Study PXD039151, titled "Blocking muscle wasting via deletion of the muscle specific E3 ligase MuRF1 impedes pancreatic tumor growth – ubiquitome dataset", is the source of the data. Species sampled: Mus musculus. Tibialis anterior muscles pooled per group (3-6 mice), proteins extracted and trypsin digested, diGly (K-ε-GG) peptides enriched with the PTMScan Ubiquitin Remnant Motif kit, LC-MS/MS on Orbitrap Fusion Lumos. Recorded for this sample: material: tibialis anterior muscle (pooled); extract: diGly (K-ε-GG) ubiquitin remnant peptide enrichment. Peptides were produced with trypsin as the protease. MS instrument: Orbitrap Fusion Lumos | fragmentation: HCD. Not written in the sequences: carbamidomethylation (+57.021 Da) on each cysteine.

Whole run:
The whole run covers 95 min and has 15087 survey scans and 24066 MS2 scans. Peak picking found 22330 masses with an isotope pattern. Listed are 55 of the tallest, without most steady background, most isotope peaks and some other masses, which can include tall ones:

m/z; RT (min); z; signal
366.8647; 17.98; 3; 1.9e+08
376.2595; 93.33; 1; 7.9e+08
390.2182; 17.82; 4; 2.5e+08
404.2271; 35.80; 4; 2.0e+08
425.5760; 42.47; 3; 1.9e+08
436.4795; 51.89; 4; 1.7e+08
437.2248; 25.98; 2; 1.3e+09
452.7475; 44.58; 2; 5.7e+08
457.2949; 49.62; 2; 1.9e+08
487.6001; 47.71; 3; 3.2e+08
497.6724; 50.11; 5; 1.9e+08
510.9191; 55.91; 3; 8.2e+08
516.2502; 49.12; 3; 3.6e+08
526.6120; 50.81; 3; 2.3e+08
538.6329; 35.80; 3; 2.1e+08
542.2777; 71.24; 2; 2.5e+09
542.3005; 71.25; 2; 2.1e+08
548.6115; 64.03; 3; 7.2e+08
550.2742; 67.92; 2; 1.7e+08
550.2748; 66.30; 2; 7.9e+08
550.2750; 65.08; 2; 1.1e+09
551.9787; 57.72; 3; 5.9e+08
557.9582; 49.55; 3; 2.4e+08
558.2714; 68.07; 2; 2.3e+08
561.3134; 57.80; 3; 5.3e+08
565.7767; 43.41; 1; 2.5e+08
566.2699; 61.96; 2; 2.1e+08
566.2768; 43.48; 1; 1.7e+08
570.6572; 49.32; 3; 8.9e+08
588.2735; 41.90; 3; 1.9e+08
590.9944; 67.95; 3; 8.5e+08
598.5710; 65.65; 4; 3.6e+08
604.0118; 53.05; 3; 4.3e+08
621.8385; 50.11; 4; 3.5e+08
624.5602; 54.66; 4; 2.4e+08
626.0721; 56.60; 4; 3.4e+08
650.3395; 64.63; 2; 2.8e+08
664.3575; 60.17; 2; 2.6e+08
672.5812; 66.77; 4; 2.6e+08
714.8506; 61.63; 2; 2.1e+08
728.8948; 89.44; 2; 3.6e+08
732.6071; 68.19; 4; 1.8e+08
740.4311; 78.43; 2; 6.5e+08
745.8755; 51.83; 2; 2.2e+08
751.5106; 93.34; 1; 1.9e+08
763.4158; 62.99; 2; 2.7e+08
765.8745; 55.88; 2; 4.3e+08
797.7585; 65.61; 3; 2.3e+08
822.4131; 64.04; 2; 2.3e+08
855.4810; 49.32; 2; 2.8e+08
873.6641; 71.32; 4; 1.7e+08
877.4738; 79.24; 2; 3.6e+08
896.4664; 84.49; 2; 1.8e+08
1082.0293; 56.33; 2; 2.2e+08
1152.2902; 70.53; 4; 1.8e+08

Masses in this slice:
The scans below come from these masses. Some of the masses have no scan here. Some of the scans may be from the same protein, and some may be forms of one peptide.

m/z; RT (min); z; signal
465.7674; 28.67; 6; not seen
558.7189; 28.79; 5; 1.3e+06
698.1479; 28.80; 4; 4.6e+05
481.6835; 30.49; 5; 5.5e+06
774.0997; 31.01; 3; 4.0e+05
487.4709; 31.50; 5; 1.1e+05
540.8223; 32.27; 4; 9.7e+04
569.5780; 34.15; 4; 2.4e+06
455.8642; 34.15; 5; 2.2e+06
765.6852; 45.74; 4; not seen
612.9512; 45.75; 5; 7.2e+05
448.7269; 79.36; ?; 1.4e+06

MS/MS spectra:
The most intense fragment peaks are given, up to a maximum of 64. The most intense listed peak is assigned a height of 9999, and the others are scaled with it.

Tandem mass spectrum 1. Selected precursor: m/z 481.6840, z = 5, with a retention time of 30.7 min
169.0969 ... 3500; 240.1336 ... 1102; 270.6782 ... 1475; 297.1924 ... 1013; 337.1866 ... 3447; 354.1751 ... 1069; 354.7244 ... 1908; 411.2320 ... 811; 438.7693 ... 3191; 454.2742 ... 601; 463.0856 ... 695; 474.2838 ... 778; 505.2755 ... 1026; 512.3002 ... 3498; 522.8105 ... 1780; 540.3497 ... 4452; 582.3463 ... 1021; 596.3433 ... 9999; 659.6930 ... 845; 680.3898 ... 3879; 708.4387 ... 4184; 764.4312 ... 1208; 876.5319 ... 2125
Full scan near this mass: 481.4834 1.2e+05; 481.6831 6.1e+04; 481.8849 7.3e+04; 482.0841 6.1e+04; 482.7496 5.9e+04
Sequence: K(+114.04)DVKKPAAAPAPAPAPAPAPAKPK via the M+1 peak - possible / KDVK(+114.04)KPAAAPAPAPAPAPAPAKPK via the M+1 peak - unlikely / KDVKK(+114.04)PAAAPAPAPAPAPAPAKPK via the M+1 peak - unlikely
From: Myosin light chain 1/3, skeletal muscle isoform (Myl1, P05977)
Interpreted peaks, assuming the first: 169.0969 int. PA, 240.1336 int. PAA, 270.6782 y(5)^2, 297.1924 int. KPA, 337.1866 int. APAP, 354.7244 y(7)^2, 438.7693 y(9)^2, 474.2838 y(10)^2, 505.2755 int. PAPAPA, 512.3002 b(9)^2, 522.8105 y(11)^2, 540.3497 y(5), 596.3433 b(11)^2, 680.3898 b(13)^2, 708.4387 y(7), 764.4312 b(15)^2, 876.5319 y(9)

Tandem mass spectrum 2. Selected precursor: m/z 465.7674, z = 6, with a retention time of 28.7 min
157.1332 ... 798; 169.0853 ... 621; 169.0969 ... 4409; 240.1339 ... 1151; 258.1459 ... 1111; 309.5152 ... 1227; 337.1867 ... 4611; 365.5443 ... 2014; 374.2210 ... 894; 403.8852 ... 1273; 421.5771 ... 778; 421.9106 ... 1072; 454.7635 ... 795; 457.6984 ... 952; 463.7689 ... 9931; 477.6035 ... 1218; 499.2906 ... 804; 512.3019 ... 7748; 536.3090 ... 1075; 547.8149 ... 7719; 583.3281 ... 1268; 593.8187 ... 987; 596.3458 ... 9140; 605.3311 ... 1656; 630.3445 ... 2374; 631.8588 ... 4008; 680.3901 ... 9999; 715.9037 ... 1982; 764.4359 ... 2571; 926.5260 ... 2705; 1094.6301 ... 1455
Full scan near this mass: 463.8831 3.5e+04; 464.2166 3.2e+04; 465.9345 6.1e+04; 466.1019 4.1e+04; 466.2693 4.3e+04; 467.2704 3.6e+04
Sequence: K(+114.04)DVKKPAAAPAPAPAPAPAPAKPKEEK - unlikely / KDVKK(+114.04)PAAAPAPAPAPAPAPAKPKEEK - unlikely / KDVK(+114.04)KPAAAPAPAPAPAPAPAKPKEEK - unlikely
From: Myosin light chain 1/3, skeletal muscle isoform (Myl1, P05977)
Interpreted peaks, assuming the first: 169.0969 int. PA, 240.1339 int. PAA, 258.1459 y(2)-H2O, 309.5152 y(8)^3, 337.1867 int. APAP, 365.5443 y(10)^3, 374.2210 b(10)^3, 421.5771 y(12)^3, 421.9106 y(12)^3 iso1, 454.7635 y(8)-H2O^2, 463.7689 y(8)^2, 477.6035 y(14)^3, 499.2906 y(9)^2, 512.3019 b(9)^2, 547.8149 y(10)^2, 583.3281 y(11)^2, 596.3458 b(11)^2, 630.3445 y(5), 631.8588 y(12)^2, 680.3901 b(13)^2, 715.9037 y(14)^2, 764.4359 b(15)^2, 926.5260 y(8), 1094.6301 y(10)

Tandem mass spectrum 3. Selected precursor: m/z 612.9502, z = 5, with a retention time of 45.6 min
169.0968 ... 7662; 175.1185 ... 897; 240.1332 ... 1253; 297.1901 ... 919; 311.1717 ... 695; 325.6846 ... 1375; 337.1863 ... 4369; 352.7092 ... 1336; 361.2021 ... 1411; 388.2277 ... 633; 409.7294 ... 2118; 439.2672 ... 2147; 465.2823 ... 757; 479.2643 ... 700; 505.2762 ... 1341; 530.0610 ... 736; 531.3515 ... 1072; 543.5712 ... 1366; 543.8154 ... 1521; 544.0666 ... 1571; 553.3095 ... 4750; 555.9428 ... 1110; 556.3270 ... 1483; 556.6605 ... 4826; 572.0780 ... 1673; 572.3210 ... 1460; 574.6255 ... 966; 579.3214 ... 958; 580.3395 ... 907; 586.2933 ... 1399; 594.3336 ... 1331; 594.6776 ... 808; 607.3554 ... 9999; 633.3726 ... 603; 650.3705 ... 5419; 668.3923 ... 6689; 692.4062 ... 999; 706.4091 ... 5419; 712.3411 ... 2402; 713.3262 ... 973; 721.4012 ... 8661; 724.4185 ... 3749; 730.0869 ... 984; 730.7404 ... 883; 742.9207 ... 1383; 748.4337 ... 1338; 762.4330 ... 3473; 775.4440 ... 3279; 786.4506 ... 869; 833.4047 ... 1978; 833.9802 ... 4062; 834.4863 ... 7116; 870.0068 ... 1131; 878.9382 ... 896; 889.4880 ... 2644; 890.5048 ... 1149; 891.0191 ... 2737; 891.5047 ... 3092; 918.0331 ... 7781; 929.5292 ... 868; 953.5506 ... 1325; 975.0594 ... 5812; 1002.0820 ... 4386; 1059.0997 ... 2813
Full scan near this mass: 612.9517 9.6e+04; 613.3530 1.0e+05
Sequence: K(+114.04)PAAAPAPAPAPAPAPAKPKEEKIDLSAIK via the M+1 peak - probable
From: Myosin light chain 1/3, skeletal muscle isoform (Myl1, P05977)
Interpreted peaks: 240.1332 int. PAA, 297.1901 int. PAK, 311.1717 int. PAAA, 325.6846 b(6)^2, 337.1863 int. APAP, 361.2021 b(7)^2, 409.7294 b(8)^2, 465.2823 int. PAPAK, 479.2643 int. PAAAPA, 505.2762 int. PAPAPA, 531.3515 y(5), 553.3095 b(5), 556.3270 y(15)^3, 556.6605 y(15)^3 iso1, 650.3705 b(6), 668.3923 y(19)^3, 721.4012 b(7), 724.4185 y(21)^3, 833.9802 y(15)^2, 834.4863 y(15)^2 iso1, 889.4880 b(9), 918.0331 y(17)^2, 953.5506 y(18)^2, 1002.0820 y(19)^2

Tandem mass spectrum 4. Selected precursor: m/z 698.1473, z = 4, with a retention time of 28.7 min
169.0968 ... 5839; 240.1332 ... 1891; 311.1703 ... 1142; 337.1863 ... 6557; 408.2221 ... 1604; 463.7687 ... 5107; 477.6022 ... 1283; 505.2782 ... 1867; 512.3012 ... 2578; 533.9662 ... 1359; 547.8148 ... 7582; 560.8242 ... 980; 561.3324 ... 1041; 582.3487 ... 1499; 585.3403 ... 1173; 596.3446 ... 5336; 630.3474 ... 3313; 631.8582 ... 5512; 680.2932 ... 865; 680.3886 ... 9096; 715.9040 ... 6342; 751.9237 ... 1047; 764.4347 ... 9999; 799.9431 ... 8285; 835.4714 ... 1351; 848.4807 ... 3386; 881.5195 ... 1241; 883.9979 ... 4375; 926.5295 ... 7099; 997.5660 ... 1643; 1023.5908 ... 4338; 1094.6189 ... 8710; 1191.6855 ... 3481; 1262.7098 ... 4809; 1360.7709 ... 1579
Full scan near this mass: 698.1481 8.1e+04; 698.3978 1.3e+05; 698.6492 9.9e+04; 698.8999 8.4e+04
Sequence: KDVK(+114.04)KPAAAPAPAPAPAPAPAKPKEEK - possible / KDVKK(+114.04)PAAAPAPAPAPAPAPAKPKEEK - unlikely / K(+114.04)DVKKPAAAPAPAPAPAPAPAKPKEEK - unlikely
From: Myosin light chain 1/3, skeletal muscle isoform (Myl1, P05977)
Interpreted peaks, assuming the first: 169.0968 int. PA, 240.1332 int. PAA, 311.1703 int. PAAA, 337.1863 int. APAP, 408.2221 int. PAAAP, 463.7687 y(8)^2, 477.6022 y(14)^3, 505.2782 int. PAPAPA, 512.3012 b(9)^2, 547.8148 y(10)^2, 560.8242 b(10)^2, 585.3403 b(4), 596.3446 b(11)^2, 630.3474 y(5), 631.8582 y(12)^2, 680.3886 b(13)^2, 715.9040 y(14)^2, 764.4347 b(15)^2, 799.9431 y(16)^2, 835.4714 y(17)^2, 848.4807 b(17)^2, 881.5195 b(7), 883.9979 y(18)^2, 926.5295 y(8), 997.5660 y(9), 1023.5908 b(9), 1094.6189 y(10), 1191.6855 b(11), 1262.7098 y(12)

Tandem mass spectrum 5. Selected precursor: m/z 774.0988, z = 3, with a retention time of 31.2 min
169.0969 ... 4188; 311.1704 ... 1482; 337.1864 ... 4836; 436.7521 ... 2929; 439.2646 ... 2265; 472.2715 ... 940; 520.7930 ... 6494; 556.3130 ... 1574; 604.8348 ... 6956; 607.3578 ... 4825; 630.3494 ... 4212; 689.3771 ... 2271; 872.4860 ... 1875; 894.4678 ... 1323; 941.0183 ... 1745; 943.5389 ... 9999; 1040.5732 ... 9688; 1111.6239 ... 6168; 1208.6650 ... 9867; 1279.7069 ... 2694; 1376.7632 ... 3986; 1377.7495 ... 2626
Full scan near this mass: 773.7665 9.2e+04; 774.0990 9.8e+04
Sequence: KPAAAPAPAPAPAPAPAK(+114.04)PKEEK via the M+1 peak - probable
From: Myosin light chain 1/3, skeletal muscle isoform (Myl1, P05977)
Interpreted peaks: 169.0969 int. PA, 311.1704 int. PAAA, 337.1864 int. APAP, 436.7521 b(10)^2, 439.2646 b(5), 472.2715 b(11)^2, 520.7930 b(12)^2, 556.3130 b(13)^2, 604.8348 b(14)^2, 607.3578 b(7), 630.3494 y(5), 872.4860 b(10), 941.0183 y(18)^2, 943.5389 b(11), 1040.5732 b(12), 1111.6239 b(13), 1208.6650 b(14), 1279.7069 b(15), 1376.7632 b(16)

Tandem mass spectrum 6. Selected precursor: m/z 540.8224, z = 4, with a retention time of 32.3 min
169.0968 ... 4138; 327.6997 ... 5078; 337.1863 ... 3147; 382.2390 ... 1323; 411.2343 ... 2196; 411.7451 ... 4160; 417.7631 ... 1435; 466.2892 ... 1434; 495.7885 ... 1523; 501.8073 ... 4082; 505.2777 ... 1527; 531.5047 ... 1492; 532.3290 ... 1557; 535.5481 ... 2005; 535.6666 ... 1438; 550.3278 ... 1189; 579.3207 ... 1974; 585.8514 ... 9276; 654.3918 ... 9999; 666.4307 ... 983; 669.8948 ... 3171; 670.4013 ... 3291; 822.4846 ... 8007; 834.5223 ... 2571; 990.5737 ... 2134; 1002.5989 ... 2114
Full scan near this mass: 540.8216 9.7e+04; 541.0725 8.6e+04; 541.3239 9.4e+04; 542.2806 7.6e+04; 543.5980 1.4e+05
Sequence: VKKPAAAPAPAPAPAPAPAK(+114.04)PK - likely / VKKPAAAPAPAPAPAPAPAKPK(+114.04) - unlikely
From: Myosin light chain 1/3, skeletal muscle isoform (Myl1, P05977)
Interpreted peaks, assuming the first: 169.0968 int. PA, 327.6997 y(5)^2, 337.1863 int. APAP, 382.2390 b(8)^2, 411.2343 int. PAK(+114.04), 411.7451 y(7)^2, 417.7631 b(9)^2, 466.2892 b(10)^2, 495.7885 y(9)^2, 501.8073 b(11)^2, 505.2777 int. PAPAPA, 550.3278 b(12)^2, 579.3207 int. PAPAK(+114.04), 585.8514 b(13)^2, 654.3918 y(5), 666.4307 b(7), 669.8948 b(15)^2, 670.4013 b(15)^2 iso1, 822.4846 y(7), 834.5223 b(9), 990.5737 y(9), 1002.5989 b(11)

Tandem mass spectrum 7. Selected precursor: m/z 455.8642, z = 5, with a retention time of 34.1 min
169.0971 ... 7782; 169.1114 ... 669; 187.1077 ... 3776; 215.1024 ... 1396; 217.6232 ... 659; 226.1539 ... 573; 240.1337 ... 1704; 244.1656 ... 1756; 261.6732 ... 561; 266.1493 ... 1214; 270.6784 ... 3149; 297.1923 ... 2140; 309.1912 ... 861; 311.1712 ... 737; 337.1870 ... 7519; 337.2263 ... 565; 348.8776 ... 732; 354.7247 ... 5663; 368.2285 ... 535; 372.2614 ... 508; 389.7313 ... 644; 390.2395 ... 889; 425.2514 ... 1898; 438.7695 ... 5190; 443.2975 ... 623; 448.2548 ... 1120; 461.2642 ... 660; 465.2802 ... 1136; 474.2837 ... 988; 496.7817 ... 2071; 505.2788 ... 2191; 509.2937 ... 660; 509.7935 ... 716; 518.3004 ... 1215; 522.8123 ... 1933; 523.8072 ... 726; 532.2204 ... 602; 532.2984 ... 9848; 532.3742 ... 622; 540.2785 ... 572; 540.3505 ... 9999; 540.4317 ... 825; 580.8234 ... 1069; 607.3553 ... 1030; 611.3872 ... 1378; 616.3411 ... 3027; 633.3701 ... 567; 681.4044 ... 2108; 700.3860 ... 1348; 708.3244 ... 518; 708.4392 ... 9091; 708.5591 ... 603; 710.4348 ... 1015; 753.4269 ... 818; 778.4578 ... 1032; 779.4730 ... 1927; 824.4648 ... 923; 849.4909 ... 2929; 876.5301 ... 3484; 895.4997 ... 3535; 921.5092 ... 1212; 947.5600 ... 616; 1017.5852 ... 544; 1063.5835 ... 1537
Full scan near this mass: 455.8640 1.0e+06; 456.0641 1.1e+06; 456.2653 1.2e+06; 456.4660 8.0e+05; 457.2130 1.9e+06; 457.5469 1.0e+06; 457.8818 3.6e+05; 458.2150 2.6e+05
Sequence: DVK(+114.04)KPAAAPAPAPAPAPAPAKPK - likely / DVKK(+114.04)PAAAPAPAPAPAPAPAKPK - unlikely
From: Myosin light chain 1/3, skeletal muscle isoform (Myl1, P05977)
Interpreted peaks, assuming the first: 169.0971 int. PA, 187.1077 a(2), 215.1024 b(2), 226.1539 y(2)-H2O, 240.1337 int. PAA, 244.1656 y(2), 266.1493 int. PAP, 270.6784 y(5)^2, 297.1923 int. KPA, 311.1712 int. PAAA, 337.1870 int. APAP, 348.8776 y(11)^3, 354.7247 y(7)^2, 368.2285 int. KPAA, 372.2614 y(3), 390.2395 y(8)^2, 438.7695 y(9)^2, 443.2975 y(4), 448.2548 b(8)^2, 465.2802 int. PAPAK, 474.2837 y(10)^2, 496.7817 b(9)^2, 505.2788 int. PAPAPA, 522.8123 y(11)^2, 532.2984 b(10)^2, 540.3505 y(5), 580.8234 b(11)^2, 611.3872 y(6), 616.3411 b(12)^2, 700.3860 b(14)^2, 708.4392 y(7), 753.4269 b(6), 779.4730 y(8), 824.4648 b(7), 876.5301 y(9), 895.4997 b(8), 947.5600 y(10), 1063.5835 b(10)

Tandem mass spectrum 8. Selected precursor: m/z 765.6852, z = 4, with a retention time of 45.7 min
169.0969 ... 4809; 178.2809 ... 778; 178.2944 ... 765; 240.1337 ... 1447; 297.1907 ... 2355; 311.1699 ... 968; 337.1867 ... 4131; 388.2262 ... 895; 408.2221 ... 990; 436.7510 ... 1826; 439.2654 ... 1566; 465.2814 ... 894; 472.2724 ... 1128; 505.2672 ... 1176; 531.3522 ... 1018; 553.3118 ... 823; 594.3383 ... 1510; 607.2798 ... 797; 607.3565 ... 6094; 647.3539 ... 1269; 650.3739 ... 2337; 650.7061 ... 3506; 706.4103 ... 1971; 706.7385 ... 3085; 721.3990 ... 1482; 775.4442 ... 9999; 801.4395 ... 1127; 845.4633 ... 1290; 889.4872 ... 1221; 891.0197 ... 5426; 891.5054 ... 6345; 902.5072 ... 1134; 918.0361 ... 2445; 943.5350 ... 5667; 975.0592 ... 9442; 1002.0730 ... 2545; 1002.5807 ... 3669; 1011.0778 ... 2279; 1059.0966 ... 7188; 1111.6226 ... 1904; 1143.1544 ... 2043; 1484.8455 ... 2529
Sequence: KPAAAPAPAPAPAPAPAKPKEEK(+114.04)IDLSAIK - possible / KPAAAPAPAPAPAPAPAKPK(+114.04)EEKIDLSAIK - unlikely / KPAAAPAPAPAPAPAPAK(+114.04)PKEEKIDLSAIK - unlikely
From: Myosin light chain 1/3, skeletal muscle isoform (Myl1, P05977)
Interpreted peaks, assuming the first: 169.0969 int. PA, 240.1337 int. PAA, 297.1907 b(3), 311.1699 int. PAAA, 337.1867 int. APAP, 388.2262 b(9)^2, 408.2221 int. PAAAP, 436.7510 b(10)^2, 439.2654 b(5), 465.2814 int. PAPAK, 472.2724 b(11)^2, 531.3522 y(5), 594.3383 y(15)^3, 607.3565 b(7), 650.3739 y(17)^3, 650.7061 y(17)^3 iso1, 706.4103 y(19)^3, 706.7385 y(19)^3 iso1, 775.4442 b(9), 891.0197 y(15)^2, 943.5350 b(11), 975.0592 y(17)^2, 1002.0730 y(18)-NH3^2, 1002.5807 y(18)-NH3^2 iso1, 1059.0966 y(19)^2, 1111.6226 b(13), 1143.1544 y(21)^2, 1484.8455 y(12)

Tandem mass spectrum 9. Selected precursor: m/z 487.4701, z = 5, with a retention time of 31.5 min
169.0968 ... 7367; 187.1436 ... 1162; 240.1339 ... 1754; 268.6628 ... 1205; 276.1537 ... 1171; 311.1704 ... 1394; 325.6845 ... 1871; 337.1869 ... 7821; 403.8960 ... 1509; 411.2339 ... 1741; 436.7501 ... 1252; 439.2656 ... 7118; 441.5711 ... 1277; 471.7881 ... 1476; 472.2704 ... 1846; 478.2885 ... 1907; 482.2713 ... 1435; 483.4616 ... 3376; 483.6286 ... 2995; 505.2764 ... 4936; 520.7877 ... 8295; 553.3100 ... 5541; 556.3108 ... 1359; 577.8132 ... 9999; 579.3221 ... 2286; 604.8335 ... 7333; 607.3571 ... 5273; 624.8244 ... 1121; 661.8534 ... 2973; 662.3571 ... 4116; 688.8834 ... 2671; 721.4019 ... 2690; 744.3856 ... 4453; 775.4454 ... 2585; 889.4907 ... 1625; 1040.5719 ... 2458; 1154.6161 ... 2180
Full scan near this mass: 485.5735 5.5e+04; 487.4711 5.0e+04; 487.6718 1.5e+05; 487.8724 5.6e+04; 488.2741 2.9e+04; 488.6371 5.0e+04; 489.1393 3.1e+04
Sequence: K(+114.04)PAAAPAPAPAPAPAPAKPK(+114.04)EEK - likely
From: Myosin light chain 1/3, skeletal muscle isoform (Myl1, P05977), if the peptide is right
Interpreted peaks: 169.0968 int. PA, 240.1339 int. PAA, 276.1537 y(2), 311.1704 int. PAAA, 325.6845 b(6)^2, 337.1869 int. APAP, 411.2339 b(3), 436.7501 y(6)^2, 472.2704 y(7)^2, 482.2713 b(4), 505.2764 int. PAPAPA, 520.7877 y(8)^2, 553.3100 b(5), 556.3108 y(9)^2, 577.8132 b(12)^2, 604.8335 y(10)^2, 661.8534 b(14)^2, 662.3571 b(14)^2 iso1, 688.8834 y(12)^2, 721.4019 b(7), 744.3856 y(5), 889.4907 b(9), 1040.5719 y(8), 1154.6161 b(12)

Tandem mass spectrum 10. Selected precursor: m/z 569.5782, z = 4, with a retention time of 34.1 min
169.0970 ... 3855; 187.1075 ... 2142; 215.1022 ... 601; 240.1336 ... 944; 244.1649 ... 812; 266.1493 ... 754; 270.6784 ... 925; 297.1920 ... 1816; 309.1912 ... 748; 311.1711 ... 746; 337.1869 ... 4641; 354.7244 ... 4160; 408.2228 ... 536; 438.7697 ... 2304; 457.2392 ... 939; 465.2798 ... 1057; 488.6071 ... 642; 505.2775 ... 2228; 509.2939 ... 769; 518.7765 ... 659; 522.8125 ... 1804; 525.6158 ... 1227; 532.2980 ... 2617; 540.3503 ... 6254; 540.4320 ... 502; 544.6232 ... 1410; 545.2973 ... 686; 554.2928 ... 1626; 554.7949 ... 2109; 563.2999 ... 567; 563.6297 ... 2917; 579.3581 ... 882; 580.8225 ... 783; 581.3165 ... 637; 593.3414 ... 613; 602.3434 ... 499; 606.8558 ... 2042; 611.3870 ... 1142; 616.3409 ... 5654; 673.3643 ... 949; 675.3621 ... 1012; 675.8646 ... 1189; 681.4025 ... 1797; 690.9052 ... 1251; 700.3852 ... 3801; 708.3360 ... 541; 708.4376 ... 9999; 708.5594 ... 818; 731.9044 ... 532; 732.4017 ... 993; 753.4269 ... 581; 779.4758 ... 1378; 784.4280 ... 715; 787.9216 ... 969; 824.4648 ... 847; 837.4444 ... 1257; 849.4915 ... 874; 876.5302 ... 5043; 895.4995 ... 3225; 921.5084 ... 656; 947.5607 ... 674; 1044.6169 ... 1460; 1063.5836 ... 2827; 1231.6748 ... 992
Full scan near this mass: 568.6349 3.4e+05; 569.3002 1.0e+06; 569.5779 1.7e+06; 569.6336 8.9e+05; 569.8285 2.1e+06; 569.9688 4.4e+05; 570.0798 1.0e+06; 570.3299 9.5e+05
Sequence: DVK(+114.04)KPAAAPAPAPAPAPAPAKPK - probable / DVKK(+114.04)PAAAPAPAPAPAPAPAKPK - unlikely
From: Myosin light chain 1/3, skeletal muscle isoform (Myl1, P05977)
Interpreted peaks, assuming the first: 169.0970 int. PA, 187.1075 a(2), 215.1022 b(2), 240.1336 int. PAA, 244.1649 y(2), 266.1493 int. PAP, 270.6784 y(5)^2, 297.1920 int. KPA, 311.1711 int. PAAA, 337.1869 int. APAP, 354.7244 y(7)^2, 408.2228 int. PAAAP, 438.7697 y(9)^2, 457.2392 b(3), 465.2798 int. PAPAK, 505.2775 int. PAPAPA, 522.8125 y(11)^2, 532.2980 b(10)^2, 540.3503 y(5), 580.8225 b(11)^2, 606.8558 y(13)^2, 611.3870 y(6), 616.3409 b(12)^2, 690.9052 y(15)^2, 700.3852 b(14)^2, 708.4376 y(7), 753.4269 b(6), 779.4758 y(8), 784.4280 b(16)^2, 824.4648 b(7), 876.5302 y(9), 895.4995 b(8), 947.5607 y(10), 1044.6169 y(11), 1063.5836 b(10), 1231.6748 b(12)

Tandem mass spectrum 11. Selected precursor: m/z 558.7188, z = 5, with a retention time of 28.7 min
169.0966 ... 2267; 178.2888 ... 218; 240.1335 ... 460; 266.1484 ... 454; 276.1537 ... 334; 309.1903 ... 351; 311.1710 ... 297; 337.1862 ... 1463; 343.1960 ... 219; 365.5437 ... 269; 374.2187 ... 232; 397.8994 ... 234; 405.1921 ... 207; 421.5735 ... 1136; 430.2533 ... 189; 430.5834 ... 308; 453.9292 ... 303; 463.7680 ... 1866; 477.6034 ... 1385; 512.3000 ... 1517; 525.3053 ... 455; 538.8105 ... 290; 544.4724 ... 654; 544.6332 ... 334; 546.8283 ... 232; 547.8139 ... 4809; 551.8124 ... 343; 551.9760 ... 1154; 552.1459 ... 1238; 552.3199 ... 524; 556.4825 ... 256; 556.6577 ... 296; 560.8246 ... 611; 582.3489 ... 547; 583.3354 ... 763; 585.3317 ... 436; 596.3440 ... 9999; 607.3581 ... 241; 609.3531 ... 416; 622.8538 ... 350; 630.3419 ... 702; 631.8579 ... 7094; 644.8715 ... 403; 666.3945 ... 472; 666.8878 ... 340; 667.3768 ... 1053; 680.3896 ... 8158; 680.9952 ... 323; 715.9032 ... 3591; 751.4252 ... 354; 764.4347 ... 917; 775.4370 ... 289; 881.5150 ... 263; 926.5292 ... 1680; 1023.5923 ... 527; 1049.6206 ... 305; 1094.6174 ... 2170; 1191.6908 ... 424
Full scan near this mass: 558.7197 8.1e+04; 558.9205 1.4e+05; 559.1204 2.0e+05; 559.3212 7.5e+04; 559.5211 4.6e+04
Sequence: KDVK(+114.04)KPAAAPAPAPAPAPAPAKPKEEK - likely / K(+114.04)DVKKPAAAPAPAPAPAPAPAKPKEEK - unlikely / KDVKK(+114.04)PAAAPAPAPAPAPAPAKPKEEK - unlikely
From: Myosin light chain 1/3, skeletal muscle isoform (Myl1, P05977)
Interpreted peaks, assuming the first: 169.0966 int. PA, 240.1335 int. PAA, 266.1484 int. PAP, 276.1537 y(2), 311.1710 int. PAAA, 337.1862 int. APAP, 343.1960 b(3), 365.5437 y(10)^3, 374.2187 b(10)^3, 397.8994 b(11)^3, 421.5735 y(12)^3, 430.2533 b(12)^3, 453.9292 b(13)^3, 463.7680 y(8)^2, 477.6034 y(14)^3, 512.3000 b(9)^2, 538.8105 y(10)-H2O^2, 547.8139 y(10)^2, 560.8246 b(10)^2, 583.3354 y(11)^2, 585.3317 b(4), 596.3440 b(11)^2, 622.8538 y(12)-H2O^2, 630.3419 y(5), 631.8579 y(12)^2, 644.8715 b(12)^2, 667.3768 y(13)^2, 680.3896 b(13)^2, 715.9032 y(14)^2, 751.4252 y(15)^2, 764.4347 b(15)^2, 881.5150 b(7), 926.5292 y(8), 1023.5923 b(9), 1094.6174 y(10), 1191.6908 b(11)

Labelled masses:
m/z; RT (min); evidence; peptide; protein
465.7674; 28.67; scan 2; K(+114.04)DVKKPAAAPAPAPAPAPAPAKPKEEK (site uncertain); Myl1
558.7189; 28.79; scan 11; KDVK(+114.04)KPAAAPAPAPAPAPAPAKPKEEK (site uncertain); Myl1
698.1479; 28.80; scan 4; KDVK(+114.04)KPAAAPAPAPAPAPAPAKPKEEK (site uncertain); Myl1
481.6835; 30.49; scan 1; K(+114.04)DVKKPAAAPAPAPAPAPAPAKPK via the M+1 peak (site uncertain); Myl1
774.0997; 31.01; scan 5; KPAAAPAPAPAPAPAPAK(+114.04)PKEEK via the M+1 peak; Myl1
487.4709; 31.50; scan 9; K(+114.04)PAAAPAPAPAPAPAPAKPK(+114.04)EEK (uncertain); Myl1, if the peptide is right
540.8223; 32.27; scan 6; VKKPAAAPAPAPAPAPAPAK(+114.04)PK (site uncertain); Myl1
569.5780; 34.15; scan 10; DVK(+114.04)KPAAAPAPAPAPAPAPAKPK (site uncertain); Myl1
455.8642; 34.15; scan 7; DVK(+114.04)KPAAAPAPAPAPAPAPAKPK (site uncertain); Myl1
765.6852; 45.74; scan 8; KPAAAPAPAPAPAPAPAKPKEEK(+114.04)IDLSAIK (site uncertain); Myl1
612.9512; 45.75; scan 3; K(+114.04)PAAAPAPAPAPAPAPAKPKEEKIDLSAIK via the M+1 peak; Myl1
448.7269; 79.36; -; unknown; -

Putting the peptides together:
- Scans 1, 2, 3, 4, 5, 6, 7, 8, 10 and 11: 6 peptides of Myosin light chain 1/3, skeletal muscle isoform (Myl1, P05977). These scans cover residues 5-38 of its 188 residues. Scan 9 may belong here too.